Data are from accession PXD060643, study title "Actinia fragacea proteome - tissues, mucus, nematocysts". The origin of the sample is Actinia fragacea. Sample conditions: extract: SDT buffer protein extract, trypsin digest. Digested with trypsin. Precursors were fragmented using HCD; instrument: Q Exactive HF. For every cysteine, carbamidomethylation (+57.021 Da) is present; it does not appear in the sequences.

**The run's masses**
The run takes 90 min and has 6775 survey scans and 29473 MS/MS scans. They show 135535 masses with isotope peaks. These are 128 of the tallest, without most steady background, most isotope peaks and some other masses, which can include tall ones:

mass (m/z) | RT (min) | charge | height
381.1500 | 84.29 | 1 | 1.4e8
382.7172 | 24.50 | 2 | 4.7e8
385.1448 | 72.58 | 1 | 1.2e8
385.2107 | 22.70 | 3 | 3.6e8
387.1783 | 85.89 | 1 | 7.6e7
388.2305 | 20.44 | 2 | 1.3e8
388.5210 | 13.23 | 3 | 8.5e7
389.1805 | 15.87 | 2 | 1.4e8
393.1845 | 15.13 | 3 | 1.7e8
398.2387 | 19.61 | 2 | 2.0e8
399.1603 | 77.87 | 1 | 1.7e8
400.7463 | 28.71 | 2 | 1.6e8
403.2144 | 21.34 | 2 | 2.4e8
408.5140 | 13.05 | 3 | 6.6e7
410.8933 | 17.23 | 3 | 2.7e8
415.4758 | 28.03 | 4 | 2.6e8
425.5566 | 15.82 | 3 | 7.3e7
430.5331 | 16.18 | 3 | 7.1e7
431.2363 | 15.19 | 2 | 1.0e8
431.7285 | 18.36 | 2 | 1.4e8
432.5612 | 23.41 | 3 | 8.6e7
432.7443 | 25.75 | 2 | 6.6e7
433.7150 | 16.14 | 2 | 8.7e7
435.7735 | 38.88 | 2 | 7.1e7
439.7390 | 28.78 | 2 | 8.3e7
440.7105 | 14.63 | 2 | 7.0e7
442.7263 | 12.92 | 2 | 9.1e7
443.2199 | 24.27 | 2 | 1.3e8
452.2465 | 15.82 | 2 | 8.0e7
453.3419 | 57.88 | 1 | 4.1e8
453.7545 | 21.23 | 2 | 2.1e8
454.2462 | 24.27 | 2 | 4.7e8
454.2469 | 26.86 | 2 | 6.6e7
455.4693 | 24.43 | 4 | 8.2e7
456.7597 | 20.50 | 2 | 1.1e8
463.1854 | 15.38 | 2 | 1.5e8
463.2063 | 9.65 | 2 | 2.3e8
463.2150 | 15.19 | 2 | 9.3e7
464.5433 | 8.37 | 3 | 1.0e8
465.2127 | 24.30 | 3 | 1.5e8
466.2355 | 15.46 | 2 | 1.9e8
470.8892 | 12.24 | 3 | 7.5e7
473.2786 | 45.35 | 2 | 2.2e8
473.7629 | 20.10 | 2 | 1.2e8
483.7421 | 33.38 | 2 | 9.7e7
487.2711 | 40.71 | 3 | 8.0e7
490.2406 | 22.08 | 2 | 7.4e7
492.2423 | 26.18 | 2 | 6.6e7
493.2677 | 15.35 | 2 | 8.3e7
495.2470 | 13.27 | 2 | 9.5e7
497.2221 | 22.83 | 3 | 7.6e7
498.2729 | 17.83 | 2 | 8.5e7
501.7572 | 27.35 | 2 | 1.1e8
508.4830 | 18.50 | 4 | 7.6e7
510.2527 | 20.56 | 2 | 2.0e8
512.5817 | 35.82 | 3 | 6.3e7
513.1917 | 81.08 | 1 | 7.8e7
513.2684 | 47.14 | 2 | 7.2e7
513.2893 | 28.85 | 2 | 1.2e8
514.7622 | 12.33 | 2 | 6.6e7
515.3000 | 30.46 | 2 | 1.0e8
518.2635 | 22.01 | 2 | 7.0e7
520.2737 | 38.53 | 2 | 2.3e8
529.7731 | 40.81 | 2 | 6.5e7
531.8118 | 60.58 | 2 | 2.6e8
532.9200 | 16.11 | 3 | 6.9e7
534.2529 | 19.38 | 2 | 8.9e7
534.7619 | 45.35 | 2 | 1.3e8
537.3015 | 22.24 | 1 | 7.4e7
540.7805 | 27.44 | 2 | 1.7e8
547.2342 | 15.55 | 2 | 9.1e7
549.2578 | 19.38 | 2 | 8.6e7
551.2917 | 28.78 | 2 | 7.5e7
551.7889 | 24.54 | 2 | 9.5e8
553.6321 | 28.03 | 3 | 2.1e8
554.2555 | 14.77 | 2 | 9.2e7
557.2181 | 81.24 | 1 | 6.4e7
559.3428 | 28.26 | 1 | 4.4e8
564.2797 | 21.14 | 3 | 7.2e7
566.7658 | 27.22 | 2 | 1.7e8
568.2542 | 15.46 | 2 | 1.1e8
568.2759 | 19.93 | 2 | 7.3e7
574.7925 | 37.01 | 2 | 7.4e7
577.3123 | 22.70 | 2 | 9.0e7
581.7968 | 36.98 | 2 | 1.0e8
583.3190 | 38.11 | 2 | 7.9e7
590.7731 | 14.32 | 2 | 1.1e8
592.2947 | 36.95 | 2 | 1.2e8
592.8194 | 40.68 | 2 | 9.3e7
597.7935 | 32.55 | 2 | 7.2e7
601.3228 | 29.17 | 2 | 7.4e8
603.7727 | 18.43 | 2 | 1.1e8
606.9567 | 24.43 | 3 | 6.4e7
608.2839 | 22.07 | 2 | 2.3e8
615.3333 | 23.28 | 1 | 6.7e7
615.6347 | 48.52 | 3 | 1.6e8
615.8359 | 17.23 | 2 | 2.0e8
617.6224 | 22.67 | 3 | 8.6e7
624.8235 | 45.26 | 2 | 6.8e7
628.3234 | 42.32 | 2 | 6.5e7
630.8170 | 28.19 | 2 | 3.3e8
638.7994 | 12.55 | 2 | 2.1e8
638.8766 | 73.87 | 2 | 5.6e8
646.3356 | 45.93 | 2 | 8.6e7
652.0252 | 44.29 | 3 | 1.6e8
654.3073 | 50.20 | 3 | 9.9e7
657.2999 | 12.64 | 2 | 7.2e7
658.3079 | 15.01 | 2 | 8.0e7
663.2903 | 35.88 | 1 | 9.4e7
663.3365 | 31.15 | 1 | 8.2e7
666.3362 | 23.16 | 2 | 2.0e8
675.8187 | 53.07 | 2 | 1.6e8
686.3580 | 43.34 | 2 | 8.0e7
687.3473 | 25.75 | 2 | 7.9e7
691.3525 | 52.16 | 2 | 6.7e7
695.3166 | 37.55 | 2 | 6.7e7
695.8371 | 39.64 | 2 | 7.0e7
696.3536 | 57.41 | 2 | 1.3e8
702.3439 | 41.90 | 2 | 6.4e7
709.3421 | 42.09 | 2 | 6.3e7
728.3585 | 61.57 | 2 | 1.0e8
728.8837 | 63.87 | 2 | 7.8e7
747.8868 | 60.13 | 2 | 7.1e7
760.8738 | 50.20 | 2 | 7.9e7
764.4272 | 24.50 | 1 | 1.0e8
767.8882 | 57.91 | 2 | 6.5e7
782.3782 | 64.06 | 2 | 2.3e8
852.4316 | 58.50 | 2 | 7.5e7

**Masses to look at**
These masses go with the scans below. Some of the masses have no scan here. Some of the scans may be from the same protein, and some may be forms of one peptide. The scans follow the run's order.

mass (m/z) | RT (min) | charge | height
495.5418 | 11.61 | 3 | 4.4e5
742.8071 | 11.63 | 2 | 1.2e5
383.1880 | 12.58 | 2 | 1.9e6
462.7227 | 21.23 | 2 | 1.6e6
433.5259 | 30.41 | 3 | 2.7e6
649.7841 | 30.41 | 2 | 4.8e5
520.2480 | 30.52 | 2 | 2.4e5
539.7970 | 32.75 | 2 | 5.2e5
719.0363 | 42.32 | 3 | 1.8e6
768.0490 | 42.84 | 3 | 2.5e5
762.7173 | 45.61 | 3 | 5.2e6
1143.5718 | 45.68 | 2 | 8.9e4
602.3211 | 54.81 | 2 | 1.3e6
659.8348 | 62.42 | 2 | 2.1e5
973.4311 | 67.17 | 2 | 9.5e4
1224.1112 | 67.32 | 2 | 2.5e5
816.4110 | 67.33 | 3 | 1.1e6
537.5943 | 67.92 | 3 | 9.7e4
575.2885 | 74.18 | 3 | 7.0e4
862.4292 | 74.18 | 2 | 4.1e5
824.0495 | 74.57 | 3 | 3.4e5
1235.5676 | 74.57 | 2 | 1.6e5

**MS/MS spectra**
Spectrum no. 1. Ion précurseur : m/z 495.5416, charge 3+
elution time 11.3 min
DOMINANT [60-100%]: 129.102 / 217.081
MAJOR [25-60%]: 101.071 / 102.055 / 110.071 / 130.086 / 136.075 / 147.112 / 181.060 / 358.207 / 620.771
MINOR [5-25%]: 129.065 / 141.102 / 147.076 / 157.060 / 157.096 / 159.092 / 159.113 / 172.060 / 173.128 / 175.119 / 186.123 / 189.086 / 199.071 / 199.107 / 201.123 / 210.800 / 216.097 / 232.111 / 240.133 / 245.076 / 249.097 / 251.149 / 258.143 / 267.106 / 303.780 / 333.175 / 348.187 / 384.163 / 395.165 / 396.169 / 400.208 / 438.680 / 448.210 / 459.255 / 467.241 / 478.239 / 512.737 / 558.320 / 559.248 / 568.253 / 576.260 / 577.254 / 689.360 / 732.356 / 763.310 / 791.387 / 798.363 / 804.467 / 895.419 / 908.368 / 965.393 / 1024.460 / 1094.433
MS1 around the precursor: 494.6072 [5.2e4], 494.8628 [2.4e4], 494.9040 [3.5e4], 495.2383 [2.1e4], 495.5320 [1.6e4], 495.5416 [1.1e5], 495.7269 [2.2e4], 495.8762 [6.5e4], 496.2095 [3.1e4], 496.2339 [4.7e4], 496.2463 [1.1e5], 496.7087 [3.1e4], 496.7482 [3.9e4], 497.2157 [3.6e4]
Annotation: 101.071 imm. Q; 102.055 imm. E; 129.102 y1-H2O; 130.086 y1-NH3; 136.075 imm. Y; 147.112 y1; 217.081 a2; 245.076 b2; 258.143 y2-H2O; 333.175 y3; 448.210 y4; 512.737 y8(2+); 568.253 y9-H2O(2+); 576.260 y5; 577.254 y9(2+); 620.771 y10(2+); 732.356 y6; 895.419 y7; 1024.460 y8
First choice: DESEEYRQDGEK
Chance of being right: 99%
Protein: Uncharacterized protein LOC116297969 isoform X1 (LOC116297969, A0A6P8IAD0, Actinia tenebrosa)

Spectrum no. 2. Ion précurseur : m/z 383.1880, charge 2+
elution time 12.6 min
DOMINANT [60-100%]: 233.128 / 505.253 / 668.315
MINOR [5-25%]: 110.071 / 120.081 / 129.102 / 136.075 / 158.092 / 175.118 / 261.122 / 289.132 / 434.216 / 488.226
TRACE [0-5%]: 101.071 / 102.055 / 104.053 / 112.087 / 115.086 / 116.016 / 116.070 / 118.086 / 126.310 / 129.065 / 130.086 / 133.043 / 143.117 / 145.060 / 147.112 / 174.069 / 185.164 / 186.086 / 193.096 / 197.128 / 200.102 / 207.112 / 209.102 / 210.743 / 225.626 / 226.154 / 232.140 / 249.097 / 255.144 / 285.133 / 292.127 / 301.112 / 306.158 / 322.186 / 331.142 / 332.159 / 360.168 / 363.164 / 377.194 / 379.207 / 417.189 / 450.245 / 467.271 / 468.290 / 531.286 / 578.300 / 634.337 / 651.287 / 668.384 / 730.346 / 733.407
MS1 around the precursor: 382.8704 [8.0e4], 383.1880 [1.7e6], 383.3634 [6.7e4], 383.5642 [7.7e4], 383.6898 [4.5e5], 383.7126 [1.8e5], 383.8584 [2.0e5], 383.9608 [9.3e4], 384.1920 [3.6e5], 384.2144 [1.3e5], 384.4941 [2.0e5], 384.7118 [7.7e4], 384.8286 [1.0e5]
Annotation: 101.071 int(AG-CO); 104.053 imm. M; 112.087 imm. R-NH3; 129.065 int(AG); 136.075 imm. Y; 158.092 y1-NH3; 175.118 y1; 200.102 int(AGA); 233.128 a2; 261.122 b2; 289.132 y2-NH3; 292.127 int(YAG); 306.158 y2; 331.142 int(AGAM); 332.159 b3; 360.168 y3-NH3; 363.164 int(YAGA); 377.194 y3; 417.189 y4-NH3; 434.216 y4; 488.226 y5-NH3; 505.253 y5; 651.287 y6-NH3; 668.315 y6
First choice: PYAGAMR
Chance of being right: 99%
Protein: Betaine--homocysteine S-methyltransferase 1-like isoform X1 (LOC116297504, A0A6P8I1E8, Actinia tenebrosa)

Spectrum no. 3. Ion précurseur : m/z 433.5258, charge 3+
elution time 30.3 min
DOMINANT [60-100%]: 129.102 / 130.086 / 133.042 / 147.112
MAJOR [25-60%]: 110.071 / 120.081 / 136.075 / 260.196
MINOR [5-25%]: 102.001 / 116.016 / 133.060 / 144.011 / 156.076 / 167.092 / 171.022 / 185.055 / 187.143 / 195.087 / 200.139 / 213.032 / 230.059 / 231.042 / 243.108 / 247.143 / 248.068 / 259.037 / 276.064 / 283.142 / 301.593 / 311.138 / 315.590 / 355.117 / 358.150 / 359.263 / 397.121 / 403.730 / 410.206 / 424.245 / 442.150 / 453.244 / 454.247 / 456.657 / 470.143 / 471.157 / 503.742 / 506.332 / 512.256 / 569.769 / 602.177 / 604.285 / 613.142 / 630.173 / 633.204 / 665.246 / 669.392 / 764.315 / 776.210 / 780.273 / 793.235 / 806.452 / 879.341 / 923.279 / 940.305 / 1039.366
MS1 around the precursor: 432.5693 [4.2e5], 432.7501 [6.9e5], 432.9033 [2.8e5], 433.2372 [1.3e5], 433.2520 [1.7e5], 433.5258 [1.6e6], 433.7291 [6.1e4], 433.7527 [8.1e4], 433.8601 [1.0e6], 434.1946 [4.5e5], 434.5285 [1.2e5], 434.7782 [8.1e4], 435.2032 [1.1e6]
Annotation: 110.071 imm. H; 120.081 imm. F; 129.102 y1-H2O; 130.086 y1-NH3; 133.042 a1; 136.075 imm. Y; 147.112 y1; 167.092 int(GH-CO); 195.087 int(GH); 247.143 int(FV); 248.068 a2; 260.196 y2; 276.064 b2; 283.142 int(YF-CO); 311.138 int(YF); 315.590 b5(2+); 355.117 int(CGH); 358.150 int(GHY); 359.263 y3; 397.121 b6(2+); 403.730 y6(2+); 410.206 int(YFV); 470.143 int(DCGH); 503.742 y8-NH3(2+); 506.332 y4; 512.256 y8(2+); 569.769 y9(2+); 602.177 a5; 630.173 b5; 669.392 y5; 793.235 b6; 806.452 y6; 940.305 b7; 1039.366 b8
First choice: CDCGHYFVIK
Chance of being right: 99%
Protein: Cytochrome c oxidase subunit 5B, mitochondrial-like (LOC116293576, A0A6P8HW62, Actinia tenebrosa)

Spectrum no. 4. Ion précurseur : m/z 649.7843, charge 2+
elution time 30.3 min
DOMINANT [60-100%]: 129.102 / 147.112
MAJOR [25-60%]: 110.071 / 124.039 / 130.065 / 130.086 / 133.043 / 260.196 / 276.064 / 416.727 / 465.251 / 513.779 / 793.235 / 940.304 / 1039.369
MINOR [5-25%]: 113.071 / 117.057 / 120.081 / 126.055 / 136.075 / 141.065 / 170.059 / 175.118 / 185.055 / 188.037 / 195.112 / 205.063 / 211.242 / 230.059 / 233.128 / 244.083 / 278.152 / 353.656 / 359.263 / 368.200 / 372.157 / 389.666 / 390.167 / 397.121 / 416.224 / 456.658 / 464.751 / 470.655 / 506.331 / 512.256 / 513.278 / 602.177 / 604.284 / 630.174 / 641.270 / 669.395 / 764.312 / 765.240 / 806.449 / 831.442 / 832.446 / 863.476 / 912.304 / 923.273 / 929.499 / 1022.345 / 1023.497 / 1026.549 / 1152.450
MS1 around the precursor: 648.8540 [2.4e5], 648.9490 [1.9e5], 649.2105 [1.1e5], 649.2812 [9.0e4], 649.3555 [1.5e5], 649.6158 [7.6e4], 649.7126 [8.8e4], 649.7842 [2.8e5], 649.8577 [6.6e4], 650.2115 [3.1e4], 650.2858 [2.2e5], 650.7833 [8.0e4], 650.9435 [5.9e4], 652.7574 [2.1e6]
The same neutral mass as scan 3, at another charge and at about the same time. The peaks in common include scan 3's b8, y1, y2, y3, y4, y5, y6 and y8(2+).
Annotation: 110.071 imm. H; 120.081 imm. F; 129.102 y1-H2O; 130.086 y1-NH3; 133.043 a1; 136.075 imm. Y; 147.112 y1; 260.196 y2; 276.064 b2; 359.263 y3; 397.121 b6(2+); 470.655 b7(2+); 506.331 y4; 512.256 y8(2+); 602.177 a5; 630.174 b5; 641.270 prec-NH3(2+); 669.395 y5; 765.240 a6; 793.235 b6; 806.449 y6; 863.476 y7; 912.304 a7; 940.304 b7; 1023.497 y8; 1039.369 b8; 1152.450 b9
First choice: CDCGHYFVIK
Chance of being right: 99%
Protein: Cytochrome c oxidase subunit 5B, mitochondrial-like (LOC116293576, A0A6P8HW62, Actinia tenebrosa)

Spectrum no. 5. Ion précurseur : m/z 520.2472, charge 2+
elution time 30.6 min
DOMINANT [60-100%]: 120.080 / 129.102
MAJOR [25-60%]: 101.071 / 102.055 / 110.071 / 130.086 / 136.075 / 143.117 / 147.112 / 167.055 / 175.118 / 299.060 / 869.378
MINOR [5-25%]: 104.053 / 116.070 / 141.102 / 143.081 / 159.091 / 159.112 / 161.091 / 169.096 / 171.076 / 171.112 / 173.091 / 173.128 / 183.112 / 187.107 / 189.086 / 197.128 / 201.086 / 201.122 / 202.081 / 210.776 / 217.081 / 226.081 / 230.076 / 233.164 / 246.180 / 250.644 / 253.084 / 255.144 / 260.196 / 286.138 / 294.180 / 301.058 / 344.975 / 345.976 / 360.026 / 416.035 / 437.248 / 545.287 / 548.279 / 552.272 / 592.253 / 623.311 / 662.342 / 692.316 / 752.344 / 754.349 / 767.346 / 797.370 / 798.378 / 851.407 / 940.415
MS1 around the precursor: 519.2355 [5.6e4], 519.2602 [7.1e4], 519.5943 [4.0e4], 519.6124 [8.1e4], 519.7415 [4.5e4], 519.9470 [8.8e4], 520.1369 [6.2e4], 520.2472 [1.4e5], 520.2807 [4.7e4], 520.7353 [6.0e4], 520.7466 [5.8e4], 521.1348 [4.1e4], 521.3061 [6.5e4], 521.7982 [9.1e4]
Annotation: 104.053 imm. M; 136.075 imm. Y; 143.117 a2; 171.112 b2; 175.118 y1; 286.138 b3; 437.248 y3; 552.272 y4; 623.311 y5; 754.349 y6; 869.378 y7; 940.415 y8
First choice: VADMADVYR
Chance of being right: 99%
Protein: Catenin alpha-2-like (LOC116299831, A0A6P8IB19, Actinia tenebrosa)

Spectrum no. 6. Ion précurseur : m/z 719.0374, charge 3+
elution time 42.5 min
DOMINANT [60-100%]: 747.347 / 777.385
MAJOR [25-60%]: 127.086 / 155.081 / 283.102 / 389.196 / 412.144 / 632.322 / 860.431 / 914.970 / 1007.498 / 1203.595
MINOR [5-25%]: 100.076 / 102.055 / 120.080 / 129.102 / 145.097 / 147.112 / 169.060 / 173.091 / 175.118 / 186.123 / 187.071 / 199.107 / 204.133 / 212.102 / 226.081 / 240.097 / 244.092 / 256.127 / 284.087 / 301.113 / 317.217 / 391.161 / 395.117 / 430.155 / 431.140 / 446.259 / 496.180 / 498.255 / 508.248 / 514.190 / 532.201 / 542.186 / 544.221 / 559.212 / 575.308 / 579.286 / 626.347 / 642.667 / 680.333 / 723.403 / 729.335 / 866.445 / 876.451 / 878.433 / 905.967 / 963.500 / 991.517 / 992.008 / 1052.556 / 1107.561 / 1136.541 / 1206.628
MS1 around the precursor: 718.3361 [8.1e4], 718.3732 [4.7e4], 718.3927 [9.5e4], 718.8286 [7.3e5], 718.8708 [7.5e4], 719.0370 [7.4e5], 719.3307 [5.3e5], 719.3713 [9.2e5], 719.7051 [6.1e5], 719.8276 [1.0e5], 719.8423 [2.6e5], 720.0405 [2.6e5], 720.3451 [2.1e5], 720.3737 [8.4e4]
Annotation: 102.055 imm. E; 120.080 imm. F; 145.097 a2; 155.081 b2-H2O; 173.091 b2; 175.118 y1; 212.102 b3-H2O; 256.127 int(TGP); 389.196 y7(2+); 498.255 int(PGTLE); 508.248 y4; 579.286 y5; 626.347 int(PGTLEK); 642.667 y18(3+); 680.333 y6; 777.385 y7; 866.445 y16(2+); 876.451 y8; 905.967 y17-H2O(2+); 914.970 y17(2+); 963.500 y18(2+); 992.008 y19(2+); 1203.595 y11
First choice: ATGPPGTLEKPTEVPTAFGER
Chance of being right: 99%
Protein: Cytochrome c oxidase subunit 5B, mitochondrial-like (LOC116293576, A0A6P8HW62, Actinia tenebrosa)

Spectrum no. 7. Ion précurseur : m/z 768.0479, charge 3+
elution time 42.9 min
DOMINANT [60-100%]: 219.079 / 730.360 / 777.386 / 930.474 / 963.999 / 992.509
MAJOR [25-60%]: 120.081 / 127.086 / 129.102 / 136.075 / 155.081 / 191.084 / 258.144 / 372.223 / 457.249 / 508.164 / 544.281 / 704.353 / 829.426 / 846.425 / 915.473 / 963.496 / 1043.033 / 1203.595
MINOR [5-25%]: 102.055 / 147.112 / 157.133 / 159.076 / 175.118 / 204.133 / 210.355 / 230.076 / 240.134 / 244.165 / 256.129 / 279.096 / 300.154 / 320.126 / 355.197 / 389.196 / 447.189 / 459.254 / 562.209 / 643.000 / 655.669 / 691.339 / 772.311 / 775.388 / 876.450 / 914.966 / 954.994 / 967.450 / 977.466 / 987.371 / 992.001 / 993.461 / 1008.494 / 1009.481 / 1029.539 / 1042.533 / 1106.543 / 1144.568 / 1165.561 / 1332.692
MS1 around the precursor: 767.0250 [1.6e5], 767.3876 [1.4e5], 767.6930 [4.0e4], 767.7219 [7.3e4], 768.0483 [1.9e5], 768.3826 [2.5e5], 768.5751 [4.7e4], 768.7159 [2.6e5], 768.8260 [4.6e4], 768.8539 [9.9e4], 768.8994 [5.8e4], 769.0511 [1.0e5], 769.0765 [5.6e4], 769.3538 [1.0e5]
Against scan 6, the neutral mass is about 147.03 Da heavier. Shared peaks include scan 6's y1, y7, y7(2+), y8, y11, y17(2+), y18(2+) and y19(2+). Moved by the same mass: that scan's b2 to 320.126 (b3 here).
Annotation: 102.055 imm. E; 120.081 imm. F; 155.081 b2-CH4SO; 175.118 y1; 191.084 a2; 219.079 b2; 256.129 b3-CH4SO; 320.126 b3; 355.197 int(EKP); 389.196 y7(2+); 777.386 y7; 829.426 y15-NH3(2+); 876.450 y8; 914.966 y17(2+); 915.473 y17(2+) isotope; 963.496 y18(2+); 963.999 y18(2+) isotope; 992.001 y19(2+); 1042.533 y20(2+); 1106.543 y10; 1203.595 y11
First choice: M[Oxidation]ATGPPGTLEKPTEVPTAFGER
Chance of being right: 90%
Protein: Cytochrome c oxidase subunit 5B, mitochondrial-like (LOC116293576, A0A6P8HW62, Actinia tenebrosa)
Likely co-fragmented peptide: ALDM[Oxidation]IMAASGEQVGK/2 at m/z 768.87, with 147.112 y1; 204.133 y2; 300.154 b3; 447.189 b4; 704.353 y7; 775.388 y8; 846.425 y9; 977.466 y10

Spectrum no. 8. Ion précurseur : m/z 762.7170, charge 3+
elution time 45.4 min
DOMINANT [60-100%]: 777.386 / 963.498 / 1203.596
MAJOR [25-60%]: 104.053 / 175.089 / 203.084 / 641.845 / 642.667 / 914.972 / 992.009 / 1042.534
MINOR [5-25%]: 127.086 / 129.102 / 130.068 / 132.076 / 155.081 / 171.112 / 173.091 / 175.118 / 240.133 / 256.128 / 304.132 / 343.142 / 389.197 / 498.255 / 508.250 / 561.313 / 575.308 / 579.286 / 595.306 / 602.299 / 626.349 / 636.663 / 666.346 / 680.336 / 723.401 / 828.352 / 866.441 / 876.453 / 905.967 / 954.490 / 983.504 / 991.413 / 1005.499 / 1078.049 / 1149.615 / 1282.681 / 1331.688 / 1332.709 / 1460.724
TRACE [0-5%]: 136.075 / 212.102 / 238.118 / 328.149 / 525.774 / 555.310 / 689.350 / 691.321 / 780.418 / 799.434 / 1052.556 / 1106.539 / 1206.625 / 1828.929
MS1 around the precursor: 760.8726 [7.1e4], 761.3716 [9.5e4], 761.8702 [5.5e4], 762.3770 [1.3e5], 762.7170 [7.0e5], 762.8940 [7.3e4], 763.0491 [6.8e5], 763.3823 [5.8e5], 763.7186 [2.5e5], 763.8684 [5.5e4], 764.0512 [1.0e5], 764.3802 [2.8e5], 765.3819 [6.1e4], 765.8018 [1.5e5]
Against scan 7, this peptide measures about 15.99 Da lighter. Shared peaks include scan 7's y1, y7, y7(2+), y8, y10, y11, y17(2+) and y20(2+). Moved by the same mass: scan 7's b2 to 203.084, b3 to 304.132.
Annotation: 104.053 imm. M; 127.086 int(GP-CO); 155.081 int(GP); 173.091 int(AT); 175.089 a2; 175.118 y1; 203.084 b2; 238.118 int(TGP-H2O); 256.128 int(TGP); 304.132 b3; 328.149 int(PTE); 343.142 b4-H2O; 389.197 y7(2+); 498.255 int(PGTLE); 508.250 y4; 579.286 y5; 595.306 int(PPGTLE); 602.299 y11(2+); 626.349 int(PGTLEK); 666.346 y12(2+); 680.336 y6; 777.386 y7; 866.441 y16(2+); 876.453 y8; 905.967 y17-H2O(2+); 914.972 y17(2+); 1005.499 y9; 1042.534 y20(2+); 1078.049 y21(2+); 1106.539 y10; 1203.596 y11; 1331.688 y12; 1460.724 y13; 1828.929 y17
First choice: MATGPPGTLEKPTEVPTAFGER
Chance of being right: 99%
Protein: Cytochrome c oxidase subunit 5B, mitochondrial-like (LOC116293576, A0A6P8HW62, Actinia tenebrosa)

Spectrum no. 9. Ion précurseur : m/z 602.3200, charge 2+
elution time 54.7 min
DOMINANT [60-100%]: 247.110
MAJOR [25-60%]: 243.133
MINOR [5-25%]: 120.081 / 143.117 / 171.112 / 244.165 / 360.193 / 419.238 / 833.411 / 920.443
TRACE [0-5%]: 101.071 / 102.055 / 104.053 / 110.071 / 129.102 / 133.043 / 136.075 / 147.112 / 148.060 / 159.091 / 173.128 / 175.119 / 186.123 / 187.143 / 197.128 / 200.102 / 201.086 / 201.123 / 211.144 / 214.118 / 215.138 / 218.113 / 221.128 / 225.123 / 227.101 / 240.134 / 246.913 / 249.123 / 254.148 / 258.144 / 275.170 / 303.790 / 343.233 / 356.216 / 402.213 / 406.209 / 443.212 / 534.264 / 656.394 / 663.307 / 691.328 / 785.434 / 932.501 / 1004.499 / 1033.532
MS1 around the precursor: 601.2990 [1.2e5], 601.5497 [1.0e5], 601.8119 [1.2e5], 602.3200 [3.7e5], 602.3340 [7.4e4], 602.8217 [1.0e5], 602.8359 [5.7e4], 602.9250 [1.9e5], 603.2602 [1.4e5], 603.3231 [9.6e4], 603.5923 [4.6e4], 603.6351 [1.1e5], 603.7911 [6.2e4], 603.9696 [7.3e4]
Annotation: 102.055 imm. E; 120.081 imm. F; 143.117 a2; 171.112 b2; 175.119 y1; 240.134 int(ISG-H2O); 258.144 int(ISG); 402.213 y3-NH3; 419.238 y3; 534.264 y4; 663.307 y5; 833.411 y7; 920.443 y8; 1033.532 y9
First choice: AVISGIEDPFR
Chance of being right: 99%
Protein: Cytochrome c oxidase subunit 5B, mitochondrial-like (LOC116293576, A0A6P8HW62, Actinia tenebrosa)

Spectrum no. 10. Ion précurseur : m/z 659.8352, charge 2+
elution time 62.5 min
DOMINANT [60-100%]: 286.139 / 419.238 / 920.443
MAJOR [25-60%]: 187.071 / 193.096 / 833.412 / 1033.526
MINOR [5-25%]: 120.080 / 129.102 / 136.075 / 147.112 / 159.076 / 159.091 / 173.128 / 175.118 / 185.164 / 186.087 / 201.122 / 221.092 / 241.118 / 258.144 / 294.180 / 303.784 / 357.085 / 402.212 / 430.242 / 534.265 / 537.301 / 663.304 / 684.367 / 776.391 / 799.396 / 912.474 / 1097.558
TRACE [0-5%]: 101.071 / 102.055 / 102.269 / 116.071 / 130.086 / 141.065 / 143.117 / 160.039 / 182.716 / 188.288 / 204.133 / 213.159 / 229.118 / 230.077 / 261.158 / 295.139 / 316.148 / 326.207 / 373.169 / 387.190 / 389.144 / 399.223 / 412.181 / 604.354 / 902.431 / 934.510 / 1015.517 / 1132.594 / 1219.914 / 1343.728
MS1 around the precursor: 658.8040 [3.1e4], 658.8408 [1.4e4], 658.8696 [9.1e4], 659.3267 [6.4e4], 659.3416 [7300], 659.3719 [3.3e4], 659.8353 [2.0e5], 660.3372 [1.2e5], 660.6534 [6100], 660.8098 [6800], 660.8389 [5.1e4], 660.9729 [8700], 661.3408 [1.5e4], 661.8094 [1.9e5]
Compared with scan 9, the neutral mass is about 115.03 Da heavier. Recurring here: that scan's y1, y3, y4, y5, y7, y8 and y9. Moved by the same mass: that scan's b2 to 286.139 (b3 here).
Annotation: 102.055 imm. E; 120.080 imm. F; 159.076 a2; 173.128 int(IS-CO); 175.118 y1; 185.164 int(VI-CO); 187.071 b2; 201.122 int(IS); 213.159 int(VI); 258.144 a3; 286.139 b3; 399.223 b4; 402.212 y3-NH3; 419.238 y3; 534.265 y4; 663.304 y5; 776.391 y6; 833.412 y7; 902.431 y8-H2O; 920.443 y8; 1015.517 y9-H2O; 1033.526 y9; 1132.594 y10
First choice: DAVISGIEDPFR
Chance of being right: 99%
Protein: Cytochrome c oxidase subunit 5B, mitochondrial-like (LOC116293576, A0A6P8HW62, Actinia tenebrosa)

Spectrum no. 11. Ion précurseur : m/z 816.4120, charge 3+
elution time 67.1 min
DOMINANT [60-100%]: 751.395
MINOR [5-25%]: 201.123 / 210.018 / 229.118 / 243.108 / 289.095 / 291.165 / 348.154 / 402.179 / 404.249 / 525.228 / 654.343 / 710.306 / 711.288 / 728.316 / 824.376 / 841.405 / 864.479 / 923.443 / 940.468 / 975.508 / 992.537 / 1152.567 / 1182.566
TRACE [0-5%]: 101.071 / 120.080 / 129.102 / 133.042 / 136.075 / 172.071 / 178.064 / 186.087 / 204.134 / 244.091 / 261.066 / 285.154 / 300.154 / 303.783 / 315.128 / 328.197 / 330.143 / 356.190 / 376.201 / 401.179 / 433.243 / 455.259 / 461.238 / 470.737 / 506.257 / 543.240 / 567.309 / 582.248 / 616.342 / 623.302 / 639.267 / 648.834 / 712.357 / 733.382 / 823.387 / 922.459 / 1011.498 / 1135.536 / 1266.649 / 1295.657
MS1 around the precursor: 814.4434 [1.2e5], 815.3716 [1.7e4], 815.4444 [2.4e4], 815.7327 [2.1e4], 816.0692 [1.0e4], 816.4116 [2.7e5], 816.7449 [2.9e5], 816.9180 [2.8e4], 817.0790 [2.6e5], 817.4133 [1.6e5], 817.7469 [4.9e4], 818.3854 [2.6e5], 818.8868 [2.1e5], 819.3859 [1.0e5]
Annotation: 101.071 imm. Q; 129.102 y1-H2O; 133.042 imm. C(cam); 136.075 imm. Y; 172.071 int(GN); 186.087 int(AN); 201.123 a2; 204.134 y2; 229.118 b2; 243.108 int(AGN); 244.091 int(NE); 285.154 int(VAN); 289.095 int(CQ); 291.165 y3; 300.154 b3; 315.128 int(ANE); 330.143 int(PSY-H2O); 348.154 int(PSY); 356.190 int(AGNI); 376.201 y7(2+); 402.179 int(ICQ); 404.249 y4; 461.238 int(IPSY); 525.228 b5-H2O; 543.240 b5; 567.309 y5; 582.248 b6-H2O; 639.267 b7-H2O; 654.343 y6; 710.306 b8-H2O; 711.288 b8-NH3; 728.316 b8; 733.382 y7-H2O; 751.395 y7; 823.387 b9-H2O; 824.376 b9-NH3; 841.405 b9; 864.479 y8; 922.459 b10-H2O; 923.443 b10-NH3; 940.468 b10; 975.508 y9-NH3; 992.537 y9; 1011.498 b11; 1135.536 y10-NH3; 1152.567 y10; 1182.566 b13; 1295.657 b14
First choice: EVANEGGALVAGNICQIPSYLSGK
Chance of being right: 99%
Protein: Betaine--homocysteine S-methyltransferase 1-like isoform X1 (LOC116297504, A0A6P8I1E8, Actinia tenebrosa)

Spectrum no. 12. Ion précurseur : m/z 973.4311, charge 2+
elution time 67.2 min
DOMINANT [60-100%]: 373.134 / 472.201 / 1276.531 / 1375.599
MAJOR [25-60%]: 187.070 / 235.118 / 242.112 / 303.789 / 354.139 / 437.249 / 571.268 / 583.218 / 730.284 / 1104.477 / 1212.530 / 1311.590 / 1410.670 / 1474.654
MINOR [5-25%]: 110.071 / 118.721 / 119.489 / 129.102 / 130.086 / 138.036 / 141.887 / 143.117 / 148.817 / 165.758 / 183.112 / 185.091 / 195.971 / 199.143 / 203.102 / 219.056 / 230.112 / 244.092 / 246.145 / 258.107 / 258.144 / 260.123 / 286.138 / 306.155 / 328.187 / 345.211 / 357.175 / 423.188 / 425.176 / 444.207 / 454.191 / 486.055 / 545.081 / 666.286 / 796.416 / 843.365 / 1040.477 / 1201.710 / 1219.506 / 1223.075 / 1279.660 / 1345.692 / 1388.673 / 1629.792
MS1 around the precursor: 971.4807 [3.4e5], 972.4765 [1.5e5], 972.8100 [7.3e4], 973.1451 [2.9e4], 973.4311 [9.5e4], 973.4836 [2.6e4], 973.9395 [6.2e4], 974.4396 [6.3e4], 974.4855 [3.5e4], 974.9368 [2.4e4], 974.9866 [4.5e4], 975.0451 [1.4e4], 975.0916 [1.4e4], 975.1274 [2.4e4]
Annotation: 129.102 y1-H2O; 130.086 y1-NH3; 187.070 b2; 199.143 int(VV); 244.092 b3; 258.107 int(AGE); 258.144 y2-H2O; 286.138 int(GEV); 328.187 int(EVV); 357.175 int(AGEV); 373.134 b4; 423.188 y3; 444.207 a5; 454.191 b5-H2O; 472.201 b5; 571.268 b6; 583.218 y4; 666.286 y5-CH4SO; 730.284 y5; 843.365 y6; 1040.477 y9-CH4SO; 1104.477 y9; 1212.530 y11-CH4SO; 1219.506 y10; 1276.531 y11; 1311.590 y12-CH4SO; 1375.599 y12; 1410.670 y13-CH4SO; 1474.654 y13
First choice: DAGEVVVGDGGFLFCM[Oxidation]EK
Chance of being right: 99%
Protein: Betaine--homocysteine S-methyltransferase 1-like isoform X1 (LOC116297504, A0A6P8I1E8, Actinia tenebrosa)

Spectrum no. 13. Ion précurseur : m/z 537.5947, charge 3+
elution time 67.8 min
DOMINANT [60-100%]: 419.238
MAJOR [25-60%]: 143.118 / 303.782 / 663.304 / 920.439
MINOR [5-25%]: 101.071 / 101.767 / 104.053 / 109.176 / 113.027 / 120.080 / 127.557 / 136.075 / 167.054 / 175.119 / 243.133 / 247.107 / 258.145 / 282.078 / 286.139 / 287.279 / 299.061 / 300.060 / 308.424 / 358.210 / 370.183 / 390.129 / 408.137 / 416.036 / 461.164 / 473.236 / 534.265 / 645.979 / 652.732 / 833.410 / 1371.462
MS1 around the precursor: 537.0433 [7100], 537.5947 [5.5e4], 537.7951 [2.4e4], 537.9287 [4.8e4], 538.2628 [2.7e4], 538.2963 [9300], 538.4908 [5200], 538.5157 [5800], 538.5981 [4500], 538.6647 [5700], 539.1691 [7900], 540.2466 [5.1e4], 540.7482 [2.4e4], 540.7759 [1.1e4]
Against scan 10, the neutral mass is about 292.11 Da heavier. The peaks in common include that scan's y1, y3, y4, y5, y7 and y8.
Annotation: 120.080 imm. F; 136.075 imm. Y; 175.119 y1; 243.133 int(IE); 258.145 int(ISG); 286.139 int(DAV); 390.129 b3-H2O; 408.137 b3; 419.238 y3; 461.164 b4-H2O; 534.265 y4; 663.304 y5; 833.410 y7; 920.439 y8
First choice: EYDAVISGIEDPFR
Chance of being right: 99%
Protein: Cytochrome c oxidase subunit 5B, mitochondrial-like (LOC116293576, A0A6P8HW62, Actinia tenebrosa)

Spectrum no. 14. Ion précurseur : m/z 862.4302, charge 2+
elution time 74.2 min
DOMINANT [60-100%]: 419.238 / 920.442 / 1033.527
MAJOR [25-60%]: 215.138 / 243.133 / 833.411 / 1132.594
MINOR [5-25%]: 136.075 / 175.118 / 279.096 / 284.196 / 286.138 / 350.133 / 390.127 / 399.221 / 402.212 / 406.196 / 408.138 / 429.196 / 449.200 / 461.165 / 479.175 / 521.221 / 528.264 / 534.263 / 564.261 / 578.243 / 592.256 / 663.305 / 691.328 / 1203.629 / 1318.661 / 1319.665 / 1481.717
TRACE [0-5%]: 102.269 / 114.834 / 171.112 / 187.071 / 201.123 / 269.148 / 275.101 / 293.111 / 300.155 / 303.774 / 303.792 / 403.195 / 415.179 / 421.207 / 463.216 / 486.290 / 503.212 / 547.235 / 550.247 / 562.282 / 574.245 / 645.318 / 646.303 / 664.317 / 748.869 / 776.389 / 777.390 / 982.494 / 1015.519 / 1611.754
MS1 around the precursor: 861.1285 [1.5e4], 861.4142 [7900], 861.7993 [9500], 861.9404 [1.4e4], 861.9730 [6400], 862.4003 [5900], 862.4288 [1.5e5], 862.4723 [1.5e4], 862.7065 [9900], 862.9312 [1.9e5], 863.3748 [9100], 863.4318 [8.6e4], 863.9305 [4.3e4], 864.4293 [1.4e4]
Against scan 13, this peptide measures about 113.08 Da heavier. Recurring here: that scan's y1, y3, y4, y5, y7 and y8. Shifted by that mass: that scan's b3 to 521.221 (b4 here).
Annotation: 136.075 imm. Y; 171.112 int(AV); 175.118 y1; 187.071 int(DA); 201.123 int(IS); 215.138 a2; 243.133 b2; 275.101 int(EY-H2O); 279.096 int(YD); 284.196 int(AVI); 286.138 int(DAV); 293.111 int(EY); 300.155 int(GIE); 350.133 int(YDA); 390.127 int(EYD-H2O); 399.221 int(DAVI); 402.212 y3-NH3; 406.196 b3; 408.138 int(EYD); 415.179 int(GIED); 419.238 y3; 449.200 int(YDAV); 479.175 int(EYDA); 503.212 b4-H2O; 521.221 b4; 534.263 y4; 564.261 a5; 574.245 b5-H2O; 592.256 b5; 663.305 y5; 691.328 b6; 776.389 y6; 833.411 y7; 920.442 y8; 1015.519 y9-H2O; 1033.527 y9; 1132.594 y10; 1203.629 y11; 1318.661 y12; 1319.665 y12 isotope; 1481.717 y13
First choice: LEYDAVISGIEDPFR
Chance of being right: 99%
Protein: Cytochrome c oxidase subunit 5B, mitochondrial-like (LOC116293576, A0A6P8HW62, Actinia tenebrosa)

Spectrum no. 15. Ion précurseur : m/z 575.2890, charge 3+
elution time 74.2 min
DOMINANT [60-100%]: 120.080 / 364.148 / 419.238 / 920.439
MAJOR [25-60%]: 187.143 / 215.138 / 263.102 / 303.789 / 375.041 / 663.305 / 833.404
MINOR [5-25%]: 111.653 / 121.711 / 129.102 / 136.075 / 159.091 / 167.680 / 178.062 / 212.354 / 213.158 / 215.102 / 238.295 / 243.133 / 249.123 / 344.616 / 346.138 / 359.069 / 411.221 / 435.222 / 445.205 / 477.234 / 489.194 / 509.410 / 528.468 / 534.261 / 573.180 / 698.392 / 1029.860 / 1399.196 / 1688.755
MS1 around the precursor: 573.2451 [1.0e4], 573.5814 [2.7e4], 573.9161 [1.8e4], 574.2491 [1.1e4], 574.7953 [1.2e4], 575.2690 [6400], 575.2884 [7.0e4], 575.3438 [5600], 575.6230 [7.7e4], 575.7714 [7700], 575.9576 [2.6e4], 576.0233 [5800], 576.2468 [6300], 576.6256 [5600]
Same neutral mass as scan 14, in a different charge state and at about the same time. Shared peaks include scan 14's b2, y3, y4, y5, y7 and y8.
Annotation: 120.080 imm. F; 136.075 imm. Y; 215.138 a2; 243.133 b2; 419.238 y3; 489.194 int(EDPF); 534.261 y4; 663.305 y5; 833.404 y7; 920.439 y8
First choice: LEYDAVISGIEDPFR
Chance of being right: 90%
Protein: Cytochrome c oxidase subunit 5B, mitochondrial-like (LOC116293576, A0A6P8HW62, Actinia tenebrosa)

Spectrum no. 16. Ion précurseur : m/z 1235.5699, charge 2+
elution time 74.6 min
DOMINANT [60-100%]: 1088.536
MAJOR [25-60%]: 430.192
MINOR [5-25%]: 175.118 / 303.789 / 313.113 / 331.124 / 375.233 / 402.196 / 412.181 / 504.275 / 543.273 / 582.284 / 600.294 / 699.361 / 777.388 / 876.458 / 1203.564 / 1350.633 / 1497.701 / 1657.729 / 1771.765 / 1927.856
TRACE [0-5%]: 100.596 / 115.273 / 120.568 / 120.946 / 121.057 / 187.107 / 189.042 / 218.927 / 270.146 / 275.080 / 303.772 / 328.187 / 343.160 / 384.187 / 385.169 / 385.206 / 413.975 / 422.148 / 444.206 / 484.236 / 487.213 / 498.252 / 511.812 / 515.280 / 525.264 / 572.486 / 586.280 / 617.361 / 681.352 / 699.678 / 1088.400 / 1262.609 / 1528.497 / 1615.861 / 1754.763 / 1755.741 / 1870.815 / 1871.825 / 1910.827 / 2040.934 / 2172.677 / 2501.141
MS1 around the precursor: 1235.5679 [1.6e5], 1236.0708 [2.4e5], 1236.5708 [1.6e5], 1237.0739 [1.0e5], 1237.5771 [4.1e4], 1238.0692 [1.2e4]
Annotation: 175.118 y1; 275.080 int(NC); 313.113 b4-H2O; 328.187 int(DVI); 331.124 b4; 343.160 int(GADV); 375.233 y3; 385.206 int(DVIG); 402.196 a5; 412.181 b5-H2O; 422.148 int(NCF); 430.192 b5; 504.275 y4; 515.280 a6; 525.264 b6-H2O; 543.273 b6; 582.284 b7-H2O; 600.294 b7; 617.361 y5; 681.352 b8-H2O; 699.361 b8; 777.388 y6; 876.458 y7; 1088.536 y9; 1203.564 y10; 1350.633 y11; 1497.701 y12; 1657.729 y13; 1771.765 y14; 1910.827 y16-NH3; 1927.856 y16; 2040.934 y17
First choice: SGADVIGVNCFFDPDVCIETVR
Chance of being right: 99%
Protein: Betaine--homocysteine S-methyltransferase 1-like isoform X1 (LOC116297504, A0A6P8I1E8, Actinia tenebrosa)

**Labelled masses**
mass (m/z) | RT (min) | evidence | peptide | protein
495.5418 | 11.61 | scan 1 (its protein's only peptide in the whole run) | DESEEYRQDGEK | Uncharacterized protein LOC116297969 isoform X1 (A0A6P8IAD0) (rests on one peptide)
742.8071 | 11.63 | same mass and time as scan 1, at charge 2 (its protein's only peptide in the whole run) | DESEEYRQDGEK | Uncharacterized protein LOC116297969 isoform X1 (A0A6P8IAD0) (rests on one peptide)
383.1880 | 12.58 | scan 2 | PYAGAMR | Betaine--homocysteine S-methyltransferase 1-like isoform X1 (A0A6P8I1E8)
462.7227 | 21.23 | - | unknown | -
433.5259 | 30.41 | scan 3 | CDCGHYFVIK | Cytochrome c oxidase subunit 5B, mitochondrial-like (A0A6P8HW62)
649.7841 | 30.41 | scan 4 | CDCGHYFVIK | Cytochrome c oxidase subunit 5B, mitochondrial-like (A0A6P8HW62)
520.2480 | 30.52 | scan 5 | VADMADVYR | Catenin alpha-2-like (A0A6P8IB19)
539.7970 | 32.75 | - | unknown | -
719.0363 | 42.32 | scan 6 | ATGPPGTLEKPTEVPTAFGER | Cytochrome c oxidase subunit 5B, mitochondrial-like (A0A6P8HW62)
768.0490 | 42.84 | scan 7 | M[Oxidation]ATGPPGTLEKPTEVPTAFGER | Cytochrome c oxidase subunit 5B, mitochondrial-like (A0A6P8HW62)
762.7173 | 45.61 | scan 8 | MATGPPGTLEKPTEVPTAFGER | Cytochrome c oxidase subunit 5B, mitochondrial-like (A0A6P8HW62)
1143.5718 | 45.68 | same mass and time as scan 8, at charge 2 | MATGPPGTLEKPTEVPTAFGER | Cytochrome c oxidase subunit 5B, mitochondrial-like (A0A6P8HW62)
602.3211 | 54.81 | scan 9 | AVISGIEDPFR | Cytochrome c oxidase subunit 5B, mitochondrial-like (A0A6P8HW62)
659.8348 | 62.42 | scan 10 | DAVISGIEDPFR | Cytochrome c oxidase subunit 5B, mitochondrial-like (A0A6P8HW62)
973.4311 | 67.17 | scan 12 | DAGEVVVGDGGFLFCM[Oxidation]EK | Betaine--homocysteine S-methyltransferase 1-like isoform X1 (A0A6P8I1E8)
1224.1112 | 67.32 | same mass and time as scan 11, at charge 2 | EVANEGGALVAGNICQIPSYLSGK | Betaine--homocysteine S-methyltransferase 1-like isoform X1 (A0A6P8I1E8)
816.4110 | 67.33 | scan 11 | EVANEGGALVAGNICQIPSYLSGK | Betaine--homocysteine S-methyltransferase 1-like isoform X1 (A0A6P8I1E8)
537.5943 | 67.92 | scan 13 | EYDAVISGIEDPFR | Cytochrome c oxidase subunit 5B, mitochondrial-like (A0A6P8HW62)
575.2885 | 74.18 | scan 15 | LEYDAVISGIEDPFR | Cytochrome c oxidase subunit 5B, mitochondrial-like (A0A6P8HW62)
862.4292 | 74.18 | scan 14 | LEYDAVISGIEDPFR | Cytochrome c oxidase subunit 5B, mitochondrial-like (A0A6P8HW62)
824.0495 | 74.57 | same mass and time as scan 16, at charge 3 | SGADVIGVNCFFDPDVCIETVR | Betaine--homocysteine S-methyltransferase 1-like isoform X1 (A0A6P8I1E8)
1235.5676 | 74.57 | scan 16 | SGADVIGVNCFFDPDVCIETVR | Betaine--homocysteine S-methyltransferase 1-like isoform X1 (A0A6P8I1E8)

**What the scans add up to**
- Scans 2, 11, 12 and 16: 4 peptides of Betaine--homocysteine S-methyltransferase 1-like isoform X1 (LOC116297504, A0A6P8I1E8, Actinia tenebrosa). These scans cover residues 12-29, 102-125, 201-222 and 359-365 of its 408 residues.
- Scans 3, 4, 6, 7, 8, 9, 10, 13, 14 and 15: 7 peptides of Cytochrome c oxidase subunit 5B, mitochondrial-like (LOC116293576, A0A6P8HW62, Actinia tenebrosa). These scans cover residues 57-71, 74-95 and 121-130 of its 139 residues.